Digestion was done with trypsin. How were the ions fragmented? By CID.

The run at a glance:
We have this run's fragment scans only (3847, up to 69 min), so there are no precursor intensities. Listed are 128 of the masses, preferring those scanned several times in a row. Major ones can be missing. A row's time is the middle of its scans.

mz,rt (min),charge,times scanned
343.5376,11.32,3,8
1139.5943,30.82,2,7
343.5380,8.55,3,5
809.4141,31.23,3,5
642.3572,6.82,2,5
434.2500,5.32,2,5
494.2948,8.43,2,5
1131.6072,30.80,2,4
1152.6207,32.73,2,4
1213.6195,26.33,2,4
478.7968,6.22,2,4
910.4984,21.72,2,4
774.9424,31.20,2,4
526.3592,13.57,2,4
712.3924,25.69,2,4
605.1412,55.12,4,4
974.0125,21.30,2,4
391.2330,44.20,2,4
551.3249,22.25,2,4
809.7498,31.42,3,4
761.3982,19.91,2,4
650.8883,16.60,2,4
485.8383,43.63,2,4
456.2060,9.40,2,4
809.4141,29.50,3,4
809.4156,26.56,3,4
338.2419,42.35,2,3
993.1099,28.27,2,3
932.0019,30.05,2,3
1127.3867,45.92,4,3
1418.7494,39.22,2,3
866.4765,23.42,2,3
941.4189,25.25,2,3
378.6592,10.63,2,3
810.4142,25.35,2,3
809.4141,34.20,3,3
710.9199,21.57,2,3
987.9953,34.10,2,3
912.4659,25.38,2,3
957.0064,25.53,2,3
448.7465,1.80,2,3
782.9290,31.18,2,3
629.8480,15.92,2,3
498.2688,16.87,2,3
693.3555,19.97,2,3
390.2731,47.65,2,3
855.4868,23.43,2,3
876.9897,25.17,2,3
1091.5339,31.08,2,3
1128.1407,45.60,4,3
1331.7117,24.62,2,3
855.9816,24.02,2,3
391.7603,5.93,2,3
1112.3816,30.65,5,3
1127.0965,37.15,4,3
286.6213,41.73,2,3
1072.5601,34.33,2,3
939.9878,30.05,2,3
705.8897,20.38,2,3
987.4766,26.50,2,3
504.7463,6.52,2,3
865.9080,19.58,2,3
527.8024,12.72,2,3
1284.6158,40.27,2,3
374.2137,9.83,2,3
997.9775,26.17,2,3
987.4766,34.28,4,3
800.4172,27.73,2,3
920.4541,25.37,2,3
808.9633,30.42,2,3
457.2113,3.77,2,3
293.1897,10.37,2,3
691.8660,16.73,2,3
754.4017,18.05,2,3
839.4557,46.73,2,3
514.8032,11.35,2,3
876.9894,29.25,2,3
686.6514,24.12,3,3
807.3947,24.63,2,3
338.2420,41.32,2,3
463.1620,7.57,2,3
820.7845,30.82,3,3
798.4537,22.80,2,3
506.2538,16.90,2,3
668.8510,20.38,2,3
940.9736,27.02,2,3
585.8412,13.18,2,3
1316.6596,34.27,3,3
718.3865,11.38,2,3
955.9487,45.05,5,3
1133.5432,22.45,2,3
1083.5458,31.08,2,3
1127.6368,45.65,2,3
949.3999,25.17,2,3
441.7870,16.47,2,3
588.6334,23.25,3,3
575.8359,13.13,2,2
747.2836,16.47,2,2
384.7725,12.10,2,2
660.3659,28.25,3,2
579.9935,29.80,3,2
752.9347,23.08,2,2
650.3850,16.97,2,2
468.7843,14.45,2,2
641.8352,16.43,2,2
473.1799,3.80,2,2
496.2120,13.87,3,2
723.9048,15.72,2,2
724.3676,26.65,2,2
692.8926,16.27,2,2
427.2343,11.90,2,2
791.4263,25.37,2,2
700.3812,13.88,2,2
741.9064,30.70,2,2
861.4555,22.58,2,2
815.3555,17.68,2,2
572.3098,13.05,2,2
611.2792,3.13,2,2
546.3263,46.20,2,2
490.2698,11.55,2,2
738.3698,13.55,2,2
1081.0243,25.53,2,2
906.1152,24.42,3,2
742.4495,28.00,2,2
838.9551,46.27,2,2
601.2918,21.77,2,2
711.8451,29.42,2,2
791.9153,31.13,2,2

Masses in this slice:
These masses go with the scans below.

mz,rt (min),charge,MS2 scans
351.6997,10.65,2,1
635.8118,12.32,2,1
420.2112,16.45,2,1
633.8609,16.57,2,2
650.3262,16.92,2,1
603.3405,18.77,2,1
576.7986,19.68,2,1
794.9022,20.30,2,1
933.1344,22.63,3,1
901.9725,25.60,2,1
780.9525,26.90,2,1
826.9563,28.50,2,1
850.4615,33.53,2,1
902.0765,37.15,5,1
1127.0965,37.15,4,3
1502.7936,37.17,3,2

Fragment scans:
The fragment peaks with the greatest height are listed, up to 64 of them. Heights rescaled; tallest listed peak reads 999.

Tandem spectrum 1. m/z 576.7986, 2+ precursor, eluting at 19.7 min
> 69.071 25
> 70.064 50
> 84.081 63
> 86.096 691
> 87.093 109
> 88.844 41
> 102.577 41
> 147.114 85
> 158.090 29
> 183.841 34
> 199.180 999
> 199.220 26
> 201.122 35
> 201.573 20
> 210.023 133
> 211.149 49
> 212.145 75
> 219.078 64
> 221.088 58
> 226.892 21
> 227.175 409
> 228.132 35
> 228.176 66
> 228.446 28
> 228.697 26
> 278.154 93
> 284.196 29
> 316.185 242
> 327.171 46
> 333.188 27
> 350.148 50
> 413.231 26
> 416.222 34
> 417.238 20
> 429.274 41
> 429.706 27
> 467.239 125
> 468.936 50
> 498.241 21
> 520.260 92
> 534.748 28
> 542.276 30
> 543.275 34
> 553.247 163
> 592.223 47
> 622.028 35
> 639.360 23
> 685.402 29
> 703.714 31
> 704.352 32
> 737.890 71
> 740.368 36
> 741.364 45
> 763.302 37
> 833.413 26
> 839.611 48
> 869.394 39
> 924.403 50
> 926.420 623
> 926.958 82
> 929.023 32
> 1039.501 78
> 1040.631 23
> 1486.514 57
What each peak is:
147.114,y(1) +K
278.154,y(2) +M
498.241,y(4) +GY
740.368,y(6) +EL
869.394,y(7) +E
926.420,y(8) +G
1039.501,y(9) +L
520.260,y(9)++
227.175,b(2) +IL
284.196,b(3) +G
542.276,b(5) +EE
199.180,a(2)
84.081,Imm-K-NH3
86.096,Imm-L/I
Call: ILGEELGYMK 99%

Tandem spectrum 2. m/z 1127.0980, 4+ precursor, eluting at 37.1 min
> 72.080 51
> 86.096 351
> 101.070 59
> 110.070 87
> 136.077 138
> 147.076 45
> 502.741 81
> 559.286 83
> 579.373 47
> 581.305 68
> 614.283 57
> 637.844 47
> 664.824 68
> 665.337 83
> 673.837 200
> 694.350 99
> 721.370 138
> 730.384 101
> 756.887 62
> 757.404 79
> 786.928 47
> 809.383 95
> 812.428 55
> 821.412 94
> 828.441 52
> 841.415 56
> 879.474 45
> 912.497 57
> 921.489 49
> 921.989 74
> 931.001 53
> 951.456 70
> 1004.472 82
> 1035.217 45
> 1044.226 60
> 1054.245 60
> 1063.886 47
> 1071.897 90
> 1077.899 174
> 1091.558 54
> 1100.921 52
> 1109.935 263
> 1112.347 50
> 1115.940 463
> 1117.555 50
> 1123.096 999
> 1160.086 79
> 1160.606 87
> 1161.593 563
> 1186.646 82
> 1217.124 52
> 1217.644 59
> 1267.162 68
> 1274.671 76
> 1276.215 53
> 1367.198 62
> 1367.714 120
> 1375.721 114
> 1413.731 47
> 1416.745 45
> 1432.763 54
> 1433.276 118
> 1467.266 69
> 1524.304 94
What each peak is:
694.350,y(6)
809.383,y(7) +D
951.456,y(9) +AA
1161.593,y(11) +PI
581.305,y(11)++
1274.671,y(12) +L
637.844,y(12)++
1375.721,y(13) +T
756.887,y(14)++ +H
821.412,y(15)++ +E
1091.558,y(20)++
1160.086,y(21)++ +H
1267.162,y(23)++ +TL
1367.198,y(25)++ +SL
1416.745,y(26)++ +V
1467.266,y(27)++ +T
614.283,b(5)
841.415,b(7) +LN
1004.472,b(8) +Y
502.741,b(8)++
1117.555,b(9) +I
559.286,b(9)++
673.837,b(11)++ +QT
730.384,b(12)++ +L
786.928,b(13)++ +L
1432.763,b(25)++
1044.226,b(27)+++ +EH
1077.899,b(28)+++ +T
812.428,y(15)-H2O++
664.824,b(11)-H2O++
665.337,b(11)-NH3++
721.370,b(12)-H2O++
828.441,b(14)-H2O++
921.489,b(16)-H2O++
921.989,b(16)-NH3++
72.080,Imm-V
86.096,Imm-L/I
101.070,Imm-Q
110.070,Imm-H
136.077,Imm-Y
1433.276,b(25)++ isotope
Call: IRNDDLNYIQTLLTVSLTLHLLQADEHTLPIAADLMTSSR 99%

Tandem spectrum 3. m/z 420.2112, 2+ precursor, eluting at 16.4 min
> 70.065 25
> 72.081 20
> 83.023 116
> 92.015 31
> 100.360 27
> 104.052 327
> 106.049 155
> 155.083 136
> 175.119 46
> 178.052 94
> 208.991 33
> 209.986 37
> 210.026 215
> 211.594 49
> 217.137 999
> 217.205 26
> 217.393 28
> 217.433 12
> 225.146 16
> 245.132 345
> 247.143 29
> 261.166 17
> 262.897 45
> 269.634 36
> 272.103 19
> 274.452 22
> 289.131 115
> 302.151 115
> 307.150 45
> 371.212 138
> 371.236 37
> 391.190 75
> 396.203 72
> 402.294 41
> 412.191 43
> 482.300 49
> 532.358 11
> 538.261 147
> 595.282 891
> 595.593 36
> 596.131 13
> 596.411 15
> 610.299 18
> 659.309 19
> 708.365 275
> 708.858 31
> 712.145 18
What each peak is:
175.119,y(1) +R
391.190,y(3) +SE
538.261,y(4) +F
269.634,y(4)++
595.282,y(5) +G
708.365,y(6) +L
245.132,b(2) +ML
302.151,b(3) +G
217.137,a(2)
104.052,Imm-M
Call: MLGFSER 90%

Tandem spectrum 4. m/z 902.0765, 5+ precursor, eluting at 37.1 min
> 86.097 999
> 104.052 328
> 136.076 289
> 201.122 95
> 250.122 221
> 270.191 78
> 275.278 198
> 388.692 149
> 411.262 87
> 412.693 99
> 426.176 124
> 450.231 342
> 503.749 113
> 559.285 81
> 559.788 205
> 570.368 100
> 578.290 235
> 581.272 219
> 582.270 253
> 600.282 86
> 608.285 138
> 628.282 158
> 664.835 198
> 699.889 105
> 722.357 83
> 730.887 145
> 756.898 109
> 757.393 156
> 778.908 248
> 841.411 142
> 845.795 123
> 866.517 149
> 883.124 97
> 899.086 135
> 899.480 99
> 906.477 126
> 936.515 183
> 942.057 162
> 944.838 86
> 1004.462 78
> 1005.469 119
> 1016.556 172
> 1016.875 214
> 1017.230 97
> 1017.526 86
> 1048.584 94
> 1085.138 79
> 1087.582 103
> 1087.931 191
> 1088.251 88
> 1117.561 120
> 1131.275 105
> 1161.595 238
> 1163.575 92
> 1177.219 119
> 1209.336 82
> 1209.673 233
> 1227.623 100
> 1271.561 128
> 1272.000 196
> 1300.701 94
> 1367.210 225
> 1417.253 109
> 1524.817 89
What each peak is:
450.231,y(4)
581.272,y(5) +M
1161.595,y(11)
756.898,y(14)++ +HTL
1367.210,y(25)++
944.838,y(26)+++ +V
1087.582,y(30)+++
270.191,b(2) +IR
841.411,b(7)
1004.462,b(8) +Y
1117.561,b(9) +I
559.285,b(9)++
1209.336,b(32)+++
412.693,b(7)-NH3++
1227.623,b(10)-H2O
664.835,b(11)-H2O++
86.097,Imm-L/I
104.052,Imm-M
136.076,Imm-Y
559.788,b(9)++ isotope
757.393,y(14)++ isotope
1005.469,b(8) isotope
1209.673,b(32)+++ isotope
Call: IRNDDLNYIQTLLTVSLTLHLLQADEHTLPIAADLMTSSR selected as M+1 65% / IRNDDLNYIQTLLTVSLTLHLLQ(+0.98)ADEHTLPIAADLMTSSR 10% / IRNDDLNYIQ(+0.98)TLLTVSLTLHLLQADEHTLPIAADLMTSSR 10% / something unlisted 15%

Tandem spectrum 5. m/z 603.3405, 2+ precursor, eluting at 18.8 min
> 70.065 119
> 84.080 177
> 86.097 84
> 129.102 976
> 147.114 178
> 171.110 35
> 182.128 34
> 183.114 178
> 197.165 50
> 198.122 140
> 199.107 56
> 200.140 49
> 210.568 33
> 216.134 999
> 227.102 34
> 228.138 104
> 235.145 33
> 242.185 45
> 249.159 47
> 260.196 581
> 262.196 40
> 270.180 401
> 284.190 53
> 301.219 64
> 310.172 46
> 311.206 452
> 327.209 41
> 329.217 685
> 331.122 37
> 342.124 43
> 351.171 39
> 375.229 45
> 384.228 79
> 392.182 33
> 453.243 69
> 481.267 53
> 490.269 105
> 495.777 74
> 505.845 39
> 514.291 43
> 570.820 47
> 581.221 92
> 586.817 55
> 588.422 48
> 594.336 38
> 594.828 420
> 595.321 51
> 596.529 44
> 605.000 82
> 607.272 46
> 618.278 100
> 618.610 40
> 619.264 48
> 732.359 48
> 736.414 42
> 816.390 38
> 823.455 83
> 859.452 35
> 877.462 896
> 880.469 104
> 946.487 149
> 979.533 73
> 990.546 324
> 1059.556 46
What each peak is:
147.114,y(1) +K
260.196,y(2) +I
877.462,y(7)
990.546,y(8) +L
495.777,y(8)++
216.134,b(2) +SK
329.217,b(3) +L
946.487,b(8)
129.102,y(1)-H2O
242.185,y(2)-H2O
859.452,y(7)-H2O
198.122,b(2)-H2O
199.107,b(2)-NH3
311.206,b(3)-H2O
301.219,a(3)
594.336,prec-H2O++
594.828,prec-NH3++
227.102,int PE
392.182,int YLD
618.278,int PEYLD
70.065,Imm-P
84.080,Imm-K-NH3
86.097,Imm-L/I
Call: SKLPEYLDIK 99%

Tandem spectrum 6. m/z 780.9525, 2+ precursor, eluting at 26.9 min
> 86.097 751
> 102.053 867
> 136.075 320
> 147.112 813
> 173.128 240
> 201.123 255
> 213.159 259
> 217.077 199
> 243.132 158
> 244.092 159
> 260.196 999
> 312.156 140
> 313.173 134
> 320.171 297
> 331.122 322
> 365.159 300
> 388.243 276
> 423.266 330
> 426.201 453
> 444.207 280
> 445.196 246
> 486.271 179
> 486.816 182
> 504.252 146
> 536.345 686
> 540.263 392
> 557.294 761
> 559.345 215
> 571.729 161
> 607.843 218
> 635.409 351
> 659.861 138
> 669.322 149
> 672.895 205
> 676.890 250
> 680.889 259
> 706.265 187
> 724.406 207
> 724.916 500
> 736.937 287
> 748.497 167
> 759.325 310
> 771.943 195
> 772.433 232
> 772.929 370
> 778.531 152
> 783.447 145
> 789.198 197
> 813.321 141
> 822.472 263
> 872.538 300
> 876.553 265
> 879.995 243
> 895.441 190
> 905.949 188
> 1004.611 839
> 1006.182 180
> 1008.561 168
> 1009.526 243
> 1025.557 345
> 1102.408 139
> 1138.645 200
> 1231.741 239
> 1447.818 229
What each peak is:
147.112,y(1) +K
260.196,y(2) +I
423.266,y(3) +Y
536.345,y(4) +L
635.409,y(5) +V
748.497,y(6) +L
876.553,y(7) +Q
1004.611,y(8) +Q
559.345,y(9)++ +L
1231.741,y(10) +N
680.889,y(11)++ +E
1447.818,y(12) +S
724.406,y(12)++
201.123,b(2) +LS
444.207,b(4) +EN
557.294,b(5) +L
1025.557,b(9)
1138.645,b(10) +L
312.156,b(3)-H2O
426.201,b(4)-H2O
540.263,b(5)-NH3
173.128,a(2)
771.943,prec-H2O++
772.433,prec-NH3++
213.159,int LV
244.092,int EN
331.122,int SEN
86.097,Imm-L/I
102.053,Imm-E
136.075,Imm-Y
772.929,prec-NH3++ isotope
Call: LSENLQQLVLYIK 99%

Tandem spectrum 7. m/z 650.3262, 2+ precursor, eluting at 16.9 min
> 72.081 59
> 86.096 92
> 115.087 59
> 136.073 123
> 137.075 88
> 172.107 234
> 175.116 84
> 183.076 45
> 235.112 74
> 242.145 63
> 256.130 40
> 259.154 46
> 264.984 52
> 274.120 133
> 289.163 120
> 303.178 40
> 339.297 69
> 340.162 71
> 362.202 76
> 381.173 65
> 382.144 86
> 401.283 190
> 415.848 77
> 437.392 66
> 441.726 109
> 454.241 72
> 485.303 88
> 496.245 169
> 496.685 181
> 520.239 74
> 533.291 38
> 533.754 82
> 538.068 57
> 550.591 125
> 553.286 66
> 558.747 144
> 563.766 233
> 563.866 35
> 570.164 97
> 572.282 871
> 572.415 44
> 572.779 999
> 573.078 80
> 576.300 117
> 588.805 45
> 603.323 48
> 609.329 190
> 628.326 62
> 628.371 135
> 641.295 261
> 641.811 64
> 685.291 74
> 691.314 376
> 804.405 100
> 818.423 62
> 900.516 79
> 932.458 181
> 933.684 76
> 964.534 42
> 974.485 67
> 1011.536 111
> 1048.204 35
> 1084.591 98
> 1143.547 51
What each peak is:
175.116,y(1) +R
303.178,y(3) +AG
576.300,y(6) +AAM
691.314,y(7) +D
804.405,y(8) +L
932.458,y(9) +Q
1143.547,y(11) +PN
572.282,y(11)++
496.245,b(5)
609.329,b(6) +L
563.766,y(11)-NH3++
641.811,prec-NH3++
274.120,int AAM
340.162,int PNQ
72.081,Imm-V
86.096,Imm-L/I
572.779,y(11)++ isotope
Call: GVPNQLDAAMAGR 99%

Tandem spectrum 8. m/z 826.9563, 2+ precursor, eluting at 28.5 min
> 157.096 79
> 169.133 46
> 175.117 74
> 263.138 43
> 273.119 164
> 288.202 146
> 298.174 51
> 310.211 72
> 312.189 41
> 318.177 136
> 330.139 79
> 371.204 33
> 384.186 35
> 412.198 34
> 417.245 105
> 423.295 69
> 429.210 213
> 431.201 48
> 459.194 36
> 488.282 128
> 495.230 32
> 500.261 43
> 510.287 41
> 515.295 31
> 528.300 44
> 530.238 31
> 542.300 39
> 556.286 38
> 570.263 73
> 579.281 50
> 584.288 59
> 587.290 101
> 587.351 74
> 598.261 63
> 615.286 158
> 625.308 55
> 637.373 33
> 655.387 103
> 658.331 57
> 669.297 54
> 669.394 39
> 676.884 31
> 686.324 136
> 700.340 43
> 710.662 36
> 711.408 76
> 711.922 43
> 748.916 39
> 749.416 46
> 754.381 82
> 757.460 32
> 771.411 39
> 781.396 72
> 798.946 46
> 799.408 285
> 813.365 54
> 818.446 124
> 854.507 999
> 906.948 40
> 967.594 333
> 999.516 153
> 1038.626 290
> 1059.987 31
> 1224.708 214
What each peak is:
175.117,y(1) +R
288.202,y(2) +L
417.245,y(3) +E
488.282,y(4) +A
587.351,y(5) +V
757.460,y(7) +AV
854.507,y(8) +P
967.594,y(9) +L
1038.626,y(10) +A
1224.708,y(11) +W
676.884,y(12)++ +Q
748.916,y(14)++ +SG
157.096,b(2) +GV
429.210,b(5) +SGQ
615.286,b(6) +W
686.324,b(7) +A
799.408,b(8) +L
669.394,y(6)-NH3
598.261,b(6)-NH3
669.297,b(7)-NH3
781.396,b(8)-H2O
587.290,a(6)
658.331,a(7)
771.411,a(8)
818.446,prec-NH3++
273.119,int SGQ
371.204,int WAL
749.416,y(14)++ isotope
Call: GVSGQWALPAVVAELR 99%

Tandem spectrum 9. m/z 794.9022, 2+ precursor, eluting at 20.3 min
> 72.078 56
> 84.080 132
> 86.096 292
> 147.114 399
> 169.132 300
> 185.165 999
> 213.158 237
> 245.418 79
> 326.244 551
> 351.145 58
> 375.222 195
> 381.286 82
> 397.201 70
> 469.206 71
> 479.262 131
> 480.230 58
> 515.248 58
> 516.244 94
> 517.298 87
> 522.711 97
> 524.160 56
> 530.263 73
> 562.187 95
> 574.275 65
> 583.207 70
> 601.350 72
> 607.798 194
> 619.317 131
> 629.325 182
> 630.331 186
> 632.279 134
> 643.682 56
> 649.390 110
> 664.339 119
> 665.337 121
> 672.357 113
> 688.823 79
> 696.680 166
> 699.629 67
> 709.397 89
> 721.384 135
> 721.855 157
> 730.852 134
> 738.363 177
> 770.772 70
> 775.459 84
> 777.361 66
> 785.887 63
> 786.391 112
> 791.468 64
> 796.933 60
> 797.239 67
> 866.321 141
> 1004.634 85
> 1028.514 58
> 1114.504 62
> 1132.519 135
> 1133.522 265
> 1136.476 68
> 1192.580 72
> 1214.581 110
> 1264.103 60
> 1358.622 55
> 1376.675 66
What each peak is:
147.114,y(1) +K
375.222,y(3) +ID
1132.519,y(10)
632.279,y(11)++ +M
1376.675,y(12) +L
688.823,y(12)++
738.363,y(13)++ +V
213.158,b(2) +IV
326.244,b(3) +L
1028.514,b(9)
1214.581,b(11) +AD
607.798,b(11)++
664.339,b(12)++ +I
721.855,b(13)++ +D
1114.504,y(10)-H2O
1358.622,y(12)-H2O
185.165,a(2)
785.887,prec-H2O++
786.391,prec-NH3++
72.078,Imm-V
84.080,Imm-K-NH3
86.096,Imm-L/I
Call: IVLMPVHTDADIDK + a sodium ion in place of a proton (+21.982 Da) (site open) 90%

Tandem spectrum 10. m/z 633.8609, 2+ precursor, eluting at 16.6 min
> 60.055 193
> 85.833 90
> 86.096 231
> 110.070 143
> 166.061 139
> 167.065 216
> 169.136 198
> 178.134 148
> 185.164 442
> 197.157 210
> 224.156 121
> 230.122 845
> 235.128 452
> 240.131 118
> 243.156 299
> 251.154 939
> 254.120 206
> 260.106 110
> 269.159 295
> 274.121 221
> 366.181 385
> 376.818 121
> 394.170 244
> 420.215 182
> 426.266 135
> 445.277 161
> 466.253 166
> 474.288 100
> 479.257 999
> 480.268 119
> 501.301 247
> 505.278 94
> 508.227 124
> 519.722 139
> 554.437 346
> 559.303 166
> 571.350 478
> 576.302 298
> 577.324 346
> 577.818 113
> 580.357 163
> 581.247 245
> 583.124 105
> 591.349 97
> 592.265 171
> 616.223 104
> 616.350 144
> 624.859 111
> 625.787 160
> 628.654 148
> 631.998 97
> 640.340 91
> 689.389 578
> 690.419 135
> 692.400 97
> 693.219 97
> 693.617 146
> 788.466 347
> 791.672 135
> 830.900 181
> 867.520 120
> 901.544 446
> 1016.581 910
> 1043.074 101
What each peak is:
420.215,y(4)
576.302,y(6) +VG
689.389,y(7) +L
788.466,y(8) +V
901.544,y(9) +I
1016.581,y(10) +D
577.324,y(11)++ +H
251.154,b(2) +IH
366.181,b(3) +D
479.257,b(4) +I
624.859,prec-H2O++
86.096,Imm-L/I
110.070,Imm-H
Call: IHDIVLVGGSTR 70% / IHDLVLVGGSTR 30%

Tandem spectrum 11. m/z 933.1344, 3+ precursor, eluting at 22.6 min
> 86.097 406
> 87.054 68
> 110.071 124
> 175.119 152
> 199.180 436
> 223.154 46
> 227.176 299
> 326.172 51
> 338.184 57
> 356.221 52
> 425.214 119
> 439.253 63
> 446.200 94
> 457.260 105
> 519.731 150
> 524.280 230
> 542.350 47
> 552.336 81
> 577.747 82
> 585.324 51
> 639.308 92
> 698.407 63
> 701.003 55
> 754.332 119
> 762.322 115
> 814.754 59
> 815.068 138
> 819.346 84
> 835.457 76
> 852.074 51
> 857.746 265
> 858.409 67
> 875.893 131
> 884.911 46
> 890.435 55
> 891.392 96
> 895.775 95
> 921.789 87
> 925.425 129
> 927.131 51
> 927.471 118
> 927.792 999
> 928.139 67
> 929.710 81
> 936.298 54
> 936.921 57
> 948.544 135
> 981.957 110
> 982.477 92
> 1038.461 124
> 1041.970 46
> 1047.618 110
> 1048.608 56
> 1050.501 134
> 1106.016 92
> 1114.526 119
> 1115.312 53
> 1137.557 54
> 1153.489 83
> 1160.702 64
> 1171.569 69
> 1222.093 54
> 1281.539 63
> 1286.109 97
What each peak is:
175.119,y(1) +R
338.184,y(2) +Y
425.214,y(3) +S
524.280,y(4) +V
639.308,y(5) +D
754.332,y(6) +D
891.392,y(7) +H
446.200,y(7)++
1038.461,y(8) +F
519.731,y(8)++
1153.489,y(9) +D
1281.539,y(10) +Q
762.322,y(12)++ +NQ
819.346,y(13)++ +N
875.893,y(14)++ +L
925.425,y(15)++ +V
981.957,y(16)++ +I
1050.501,y(17)++ +H
1114.526,y(18)++ +Q
1286.109,y(21)++ +ETL
857.746,y(21)+++
227.176,b(2) +II
356.221,b(3) +E
457.260,b(4) +T
698.407,b(6) +LQ
835.457,b(7) +H
948.544,b(8) +I
1047.618,b(9) +V
1160.702,b(10) +L
1137.557,b(19)++
1041.970,y(17)-NH3++
1106.016,y(18)-NH3++
439.253,b(4)-H2O
552.336,b(5)-H2O
1222.093,b(21)-NH3++
199.180,a(2)
927.131,prec-H2O+++
927.471,prec-NH3+++
86.097,Imm-L/I
87.054,Imm-N
110.071,Imm-H
Call: IIETLQHIVLNNQQDFHDDVSYR 99%

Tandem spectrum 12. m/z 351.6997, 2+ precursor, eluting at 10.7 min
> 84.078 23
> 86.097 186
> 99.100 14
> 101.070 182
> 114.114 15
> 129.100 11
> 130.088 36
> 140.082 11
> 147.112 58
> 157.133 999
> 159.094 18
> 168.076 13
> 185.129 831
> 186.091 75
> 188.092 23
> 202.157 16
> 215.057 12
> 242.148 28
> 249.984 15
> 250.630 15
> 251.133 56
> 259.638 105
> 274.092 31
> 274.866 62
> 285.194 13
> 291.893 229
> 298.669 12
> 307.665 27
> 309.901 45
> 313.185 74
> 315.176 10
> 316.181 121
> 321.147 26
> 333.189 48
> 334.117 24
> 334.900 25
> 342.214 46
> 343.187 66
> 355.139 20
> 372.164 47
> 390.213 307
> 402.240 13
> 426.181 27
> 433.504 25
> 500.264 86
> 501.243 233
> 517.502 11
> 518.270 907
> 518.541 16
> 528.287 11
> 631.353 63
What each peak is:
333.189,y(3) +ASR
390.213,y(4) +G
518.270,y(5) +Q
259.638,y(5)++
631.353,y(6) +L
316.181,y(6)++
185.129,b(2) +AL
313.185,b(3) +Q
528.287,b(6) +GAS
315.176,y(3)-H2O
500.264,y(5)-H2O
501.243,y(5)-NH3
250.630,y(5)-H2O++
307.665,y(6)-NH3++
157.133,a(2)
285.194,a(3)
343.187,prec-NH3++
86.097,Imm-L/I
101.070,Imm-Q
Call: ALQGASR 65% / something unlisted 35%

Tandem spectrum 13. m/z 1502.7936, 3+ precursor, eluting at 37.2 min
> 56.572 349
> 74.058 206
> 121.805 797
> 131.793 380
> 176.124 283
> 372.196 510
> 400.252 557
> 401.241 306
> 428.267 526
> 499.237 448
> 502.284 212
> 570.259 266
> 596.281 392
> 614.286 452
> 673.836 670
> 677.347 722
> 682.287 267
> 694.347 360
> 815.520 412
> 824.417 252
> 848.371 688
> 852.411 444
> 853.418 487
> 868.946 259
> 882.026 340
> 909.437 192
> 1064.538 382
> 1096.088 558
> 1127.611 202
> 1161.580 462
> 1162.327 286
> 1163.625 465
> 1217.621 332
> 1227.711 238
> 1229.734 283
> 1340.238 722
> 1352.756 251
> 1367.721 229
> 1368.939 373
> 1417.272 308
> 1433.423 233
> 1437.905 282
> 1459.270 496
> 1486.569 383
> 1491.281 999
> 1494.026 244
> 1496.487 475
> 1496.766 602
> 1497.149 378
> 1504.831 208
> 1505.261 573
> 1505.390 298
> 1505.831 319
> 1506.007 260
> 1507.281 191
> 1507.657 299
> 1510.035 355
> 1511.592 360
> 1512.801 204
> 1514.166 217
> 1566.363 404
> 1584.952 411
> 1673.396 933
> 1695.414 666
What each peak is:
694.347,y(6)
1064.538,y(10)
1161.580,y(11) +P
1512.801,y(14) +HTL
1367.721,y(25)++
1695.414,y(31)++
614.286,b(5)
673.836,b(11)++
1340.238,b(23)++
1673.396,b(29)++
1459.270,y(27)-NH3++
596.281,b(5)-H2O
1496.766,prec-H2O+++
401.241,int LTVS
Call: IRNDDLNYIQTLLTVSLTLHLLQ(+0.98)ADEHTLPIAADLMTSSR 35% / IRNDDLNYIQTLLTVSLTLHLLQADEHTLPIAADLMTSSR selected as M+1 15% / something unlisted 50%

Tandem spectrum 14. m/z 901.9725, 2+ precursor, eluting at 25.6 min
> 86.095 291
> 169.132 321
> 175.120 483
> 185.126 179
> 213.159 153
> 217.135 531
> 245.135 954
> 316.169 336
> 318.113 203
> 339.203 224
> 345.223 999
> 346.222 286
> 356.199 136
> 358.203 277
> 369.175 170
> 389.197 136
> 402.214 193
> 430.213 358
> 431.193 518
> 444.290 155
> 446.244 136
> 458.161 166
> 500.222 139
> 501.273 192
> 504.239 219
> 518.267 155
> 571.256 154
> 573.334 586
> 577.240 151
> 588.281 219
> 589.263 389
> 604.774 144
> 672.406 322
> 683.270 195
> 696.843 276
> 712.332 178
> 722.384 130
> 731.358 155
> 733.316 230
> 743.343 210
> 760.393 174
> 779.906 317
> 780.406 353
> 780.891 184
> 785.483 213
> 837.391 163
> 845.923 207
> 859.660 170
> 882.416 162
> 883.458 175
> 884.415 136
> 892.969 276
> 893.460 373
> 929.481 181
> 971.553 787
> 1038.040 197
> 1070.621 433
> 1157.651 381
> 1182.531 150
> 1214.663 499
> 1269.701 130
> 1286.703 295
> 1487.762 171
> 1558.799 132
What each peak is:
175.120,y(1) +R
345.223,y(3) +GI
444.290,y(4) +V
573.334,y(5) +E
672.406,y(6) +V
785.483,y(7) +L
971.553,y(9) +AD
1070.621,y(10) +V
1157.651,y(11) +S
1214.663,y(12) +G
1487.762,y(15) +N(+0.98)SA
1558.799,y(16) +A
779.906,y(16)++
245.135,b(2) +LM
316.169,b(3) +A
431.193,b(4) +N(+0.98)
589.263,b(6) +SA
733.316,b(8) +GS
500.222,b(5)-H2O
571.256,b(6)-H2O
217.135,a(2)
892.969,prec-H2O++
893.460,prec-NH3++
213.159,int LV
318.113,int MAN(+0.98)
86.095,Imm-L/I
780.406,y(16)++ isotope
Call: LMAN(+0.98)SAGSVADLVEVGIR 95%

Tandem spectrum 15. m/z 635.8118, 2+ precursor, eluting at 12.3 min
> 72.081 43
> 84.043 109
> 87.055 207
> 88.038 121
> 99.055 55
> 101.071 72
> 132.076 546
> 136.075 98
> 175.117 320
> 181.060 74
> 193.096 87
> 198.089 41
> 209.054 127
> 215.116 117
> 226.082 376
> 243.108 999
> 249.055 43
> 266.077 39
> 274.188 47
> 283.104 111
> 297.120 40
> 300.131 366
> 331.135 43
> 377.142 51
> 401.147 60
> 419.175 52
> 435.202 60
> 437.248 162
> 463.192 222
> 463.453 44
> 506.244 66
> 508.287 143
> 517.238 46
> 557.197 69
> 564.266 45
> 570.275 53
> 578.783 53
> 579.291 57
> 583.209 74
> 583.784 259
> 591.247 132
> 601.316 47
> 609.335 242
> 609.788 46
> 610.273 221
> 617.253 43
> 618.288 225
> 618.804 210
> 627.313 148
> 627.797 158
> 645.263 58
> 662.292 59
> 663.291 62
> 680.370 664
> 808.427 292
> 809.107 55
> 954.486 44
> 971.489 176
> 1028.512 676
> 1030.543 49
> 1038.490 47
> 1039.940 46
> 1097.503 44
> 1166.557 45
What each peak is:
175.117,y(1) +R
274.188,y(2) +V
437.248,y(3) +Y
508.287,y(4) +A
609.335,y(5) +T
680.370,y(6) +A
808.427,y(7) +Q
971.489,y(8) +Y
1028.512,y(9) +G
578.783,y(10)++ +Q
243.108,b(2) +NQ
300.131,b(3) +G
463.192,b(4) +Y
591.247,b(5) +Q
662.292,b(6) +A
506.244,y(9)-NH3++
570.275,y(10)-NH3++
226.082,b(2)-NH3
283.104,b(3)-NH3
645.263,b(6)-NH3
87.055,a(1)
215.116,a(2)
72.081,Imm-V
84.043,Imm-Q-NH3
101.071,Imm-Q
136.075,Imm-Y
Call: NQGYQATAYVR 99%

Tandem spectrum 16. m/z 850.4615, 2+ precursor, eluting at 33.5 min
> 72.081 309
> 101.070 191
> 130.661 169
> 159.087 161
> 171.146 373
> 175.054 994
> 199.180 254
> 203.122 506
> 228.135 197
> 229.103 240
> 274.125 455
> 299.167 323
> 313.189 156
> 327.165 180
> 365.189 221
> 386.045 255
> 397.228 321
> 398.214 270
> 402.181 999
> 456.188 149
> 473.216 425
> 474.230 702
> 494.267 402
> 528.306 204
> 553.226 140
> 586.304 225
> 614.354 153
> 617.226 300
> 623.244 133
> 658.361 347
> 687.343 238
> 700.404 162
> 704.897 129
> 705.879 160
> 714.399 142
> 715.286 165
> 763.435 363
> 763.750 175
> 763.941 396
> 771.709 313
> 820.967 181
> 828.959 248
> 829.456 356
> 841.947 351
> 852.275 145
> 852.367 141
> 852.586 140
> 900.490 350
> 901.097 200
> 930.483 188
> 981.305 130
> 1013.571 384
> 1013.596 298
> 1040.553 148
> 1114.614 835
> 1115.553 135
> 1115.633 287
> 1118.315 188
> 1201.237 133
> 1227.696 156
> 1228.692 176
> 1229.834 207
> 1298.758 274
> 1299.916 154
What each peak is:
398.214,y(3) +NHK
658.361,y(5) +FL
900.490,y(7) +EI
1013.571,y(8) +L
1114.614,y(9) +T
1227.696,y(10) +I
614.354,y(10)++
1298.758,y(11) +A
763.435,y(13)++ +VQ
175.054,b(1) +(+43.01)-M
274.125,b(2) +V
402.181,b(3) +Q
473.216,b(4) +A
586.304,b(5) +I
687.343,b(6) +T
494.267,y(4)-NH3
704.897,y(12)-H2O++
456.188,b(4)-NH3
841.947,prec-NH3++
228.135,int VQ
299.167,int VQA
365.189,int LNH
72.081,Imm-V
101.070,Imm-Q
763.941,y(13)++ isotope
1228.692,y(10) isotope
Call: (+43.01)-MVQAITLEIFLNHK 85% / something unlisted 15%

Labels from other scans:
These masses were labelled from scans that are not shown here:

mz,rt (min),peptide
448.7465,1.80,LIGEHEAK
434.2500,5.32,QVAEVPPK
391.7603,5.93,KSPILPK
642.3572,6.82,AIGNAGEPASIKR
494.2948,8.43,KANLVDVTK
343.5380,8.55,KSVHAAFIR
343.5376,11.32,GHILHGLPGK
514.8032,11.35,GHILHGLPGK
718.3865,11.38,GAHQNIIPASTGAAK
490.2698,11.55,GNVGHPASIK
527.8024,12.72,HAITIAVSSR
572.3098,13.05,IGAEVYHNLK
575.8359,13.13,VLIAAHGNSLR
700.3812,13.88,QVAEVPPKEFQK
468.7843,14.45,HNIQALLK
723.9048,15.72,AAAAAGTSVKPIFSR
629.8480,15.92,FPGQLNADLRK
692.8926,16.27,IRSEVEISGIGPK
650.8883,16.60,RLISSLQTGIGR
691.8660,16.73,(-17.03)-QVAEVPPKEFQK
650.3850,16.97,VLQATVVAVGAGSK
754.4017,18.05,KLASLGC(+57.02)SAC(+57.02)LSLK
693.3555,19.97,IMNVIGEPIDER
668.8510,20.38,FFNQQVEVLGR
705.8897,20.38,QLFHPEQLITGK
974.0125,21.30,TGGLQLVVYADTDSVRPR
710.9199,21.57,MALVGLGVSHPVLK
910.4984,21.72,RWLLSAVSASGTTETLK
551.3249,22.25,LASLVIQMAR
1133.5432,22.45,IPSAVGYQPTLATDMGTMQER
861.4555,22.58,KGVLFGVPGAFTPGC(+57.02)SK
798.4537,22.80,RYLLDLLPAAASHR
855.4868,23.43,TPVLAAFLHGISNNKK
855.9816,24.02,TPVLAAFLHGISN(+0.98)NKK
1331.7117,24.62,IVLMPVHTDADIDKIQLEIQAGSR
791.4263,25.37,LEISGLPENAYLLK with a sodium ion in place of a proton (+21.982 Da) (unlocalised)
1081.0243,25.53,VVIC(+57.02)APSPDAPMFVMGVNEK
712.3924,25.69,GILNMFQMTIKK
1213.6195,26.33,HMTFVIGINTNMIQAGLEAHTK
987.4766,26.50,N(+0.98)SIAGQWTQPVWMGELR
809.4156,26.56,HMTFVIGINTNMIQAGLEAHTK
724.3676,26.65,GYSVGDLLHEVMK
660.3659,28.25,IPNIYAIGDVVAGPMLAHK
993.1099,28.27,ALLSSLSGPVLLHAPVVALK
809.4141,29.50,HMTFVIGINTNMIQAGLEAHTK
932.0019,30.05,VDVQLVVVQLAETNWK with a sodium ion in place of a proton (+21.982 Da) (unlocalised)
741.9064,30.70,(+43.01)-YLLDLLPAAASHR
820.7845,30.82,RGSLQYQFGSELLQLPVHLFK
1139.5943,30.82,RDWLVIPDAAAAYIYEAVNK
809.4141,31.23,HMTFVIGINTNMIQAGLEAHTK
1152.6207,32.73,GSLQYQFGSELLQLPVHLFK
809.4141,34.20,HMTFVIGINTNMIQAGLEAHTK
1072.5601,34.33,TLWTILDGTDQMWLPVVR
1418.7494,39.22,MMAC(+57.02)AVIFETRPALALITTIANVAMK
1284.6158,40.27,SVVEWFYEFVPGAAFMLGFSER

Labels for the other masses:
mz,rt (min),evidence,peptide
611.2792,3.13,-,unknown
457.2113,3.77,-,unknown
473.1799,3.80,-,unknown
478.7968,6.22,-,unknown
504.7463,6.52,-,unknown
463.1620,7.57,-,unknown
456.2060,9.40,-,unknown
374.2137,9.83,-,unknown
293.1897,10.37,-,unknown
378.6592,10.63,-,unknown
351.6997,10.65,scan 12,ALQGASR (uncertain)
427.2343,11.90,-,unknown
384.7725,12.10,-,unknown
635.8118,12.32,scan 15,NQGYQATAYVR
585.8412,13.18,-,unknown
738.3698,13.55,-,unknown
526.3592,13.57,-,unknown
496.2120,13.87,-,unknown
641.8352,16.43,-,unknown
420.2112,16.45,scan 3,MLGFSER
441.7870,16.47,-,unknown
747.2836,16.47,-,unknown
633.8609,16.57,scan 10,IHDIVLVGGSTR (I or L uncertain)
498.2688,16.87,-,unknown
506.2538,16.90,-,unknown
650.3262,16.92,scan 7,GVPNQLDAAMAGR
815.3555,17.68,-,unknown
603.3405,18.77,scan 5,SKLPEYLDIK
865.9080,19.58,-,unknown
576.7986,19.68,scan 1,ILGEELGYMK
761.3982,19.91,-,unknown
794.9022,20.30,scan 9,IVLMPVHTDADIDK with a sodium ion in place of a proton (+21.982 Da) (unlocalised)
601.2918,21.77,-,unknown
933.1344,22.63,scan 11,IIETLQHIVLNNQQDFHDDVSYR
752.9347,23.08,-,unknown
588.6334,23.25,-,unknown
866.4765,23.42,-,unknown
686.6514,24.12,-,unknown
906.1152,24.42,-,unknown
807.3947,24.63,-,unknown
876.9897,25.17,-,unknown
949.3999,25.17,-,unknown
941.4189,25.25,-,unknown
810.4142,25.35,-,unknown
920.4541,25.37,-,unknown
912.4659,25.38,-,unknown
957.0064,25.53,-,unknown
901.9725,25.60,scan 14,LMAN(+0.98)SAGSVADLVEVGIR
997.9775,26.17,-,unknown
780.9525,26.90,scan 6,LSENLQQLVLYIK
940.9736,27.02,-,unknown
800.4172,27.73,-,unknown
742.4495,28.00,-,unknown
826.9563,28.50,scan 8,GVSGQWALPAVVAELR
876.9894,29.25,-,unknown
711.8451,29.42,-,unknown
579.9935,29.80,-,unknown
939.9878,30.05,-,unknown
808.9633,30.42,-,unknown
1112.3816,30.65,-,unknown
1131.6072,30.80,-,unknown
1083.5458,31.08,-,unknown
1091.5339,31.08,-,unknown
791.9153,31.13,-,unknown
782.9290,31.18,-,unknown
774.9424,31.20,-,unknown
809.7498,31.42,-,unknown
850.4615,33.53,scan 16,(+43.01)-MVQAITLEIFLNHK
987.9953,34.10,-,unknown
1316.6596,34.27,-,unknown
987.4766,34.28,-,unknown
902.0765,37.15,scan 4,IRNDDLNYIQTLLTVSLTLHLLQADEHTLPIAADLMTSSR selected as M+1 (modification uncertain)
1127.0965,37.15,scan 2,IRNDDLNYIQTLLTVSLTLHLLQADEHTLPIAADLMTSSR
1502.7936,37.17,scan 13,IRNDDLNYIQTLLTVSLTLHLLQ(+0.98)ADEHTLPIAADLMTSSR (only a guess)
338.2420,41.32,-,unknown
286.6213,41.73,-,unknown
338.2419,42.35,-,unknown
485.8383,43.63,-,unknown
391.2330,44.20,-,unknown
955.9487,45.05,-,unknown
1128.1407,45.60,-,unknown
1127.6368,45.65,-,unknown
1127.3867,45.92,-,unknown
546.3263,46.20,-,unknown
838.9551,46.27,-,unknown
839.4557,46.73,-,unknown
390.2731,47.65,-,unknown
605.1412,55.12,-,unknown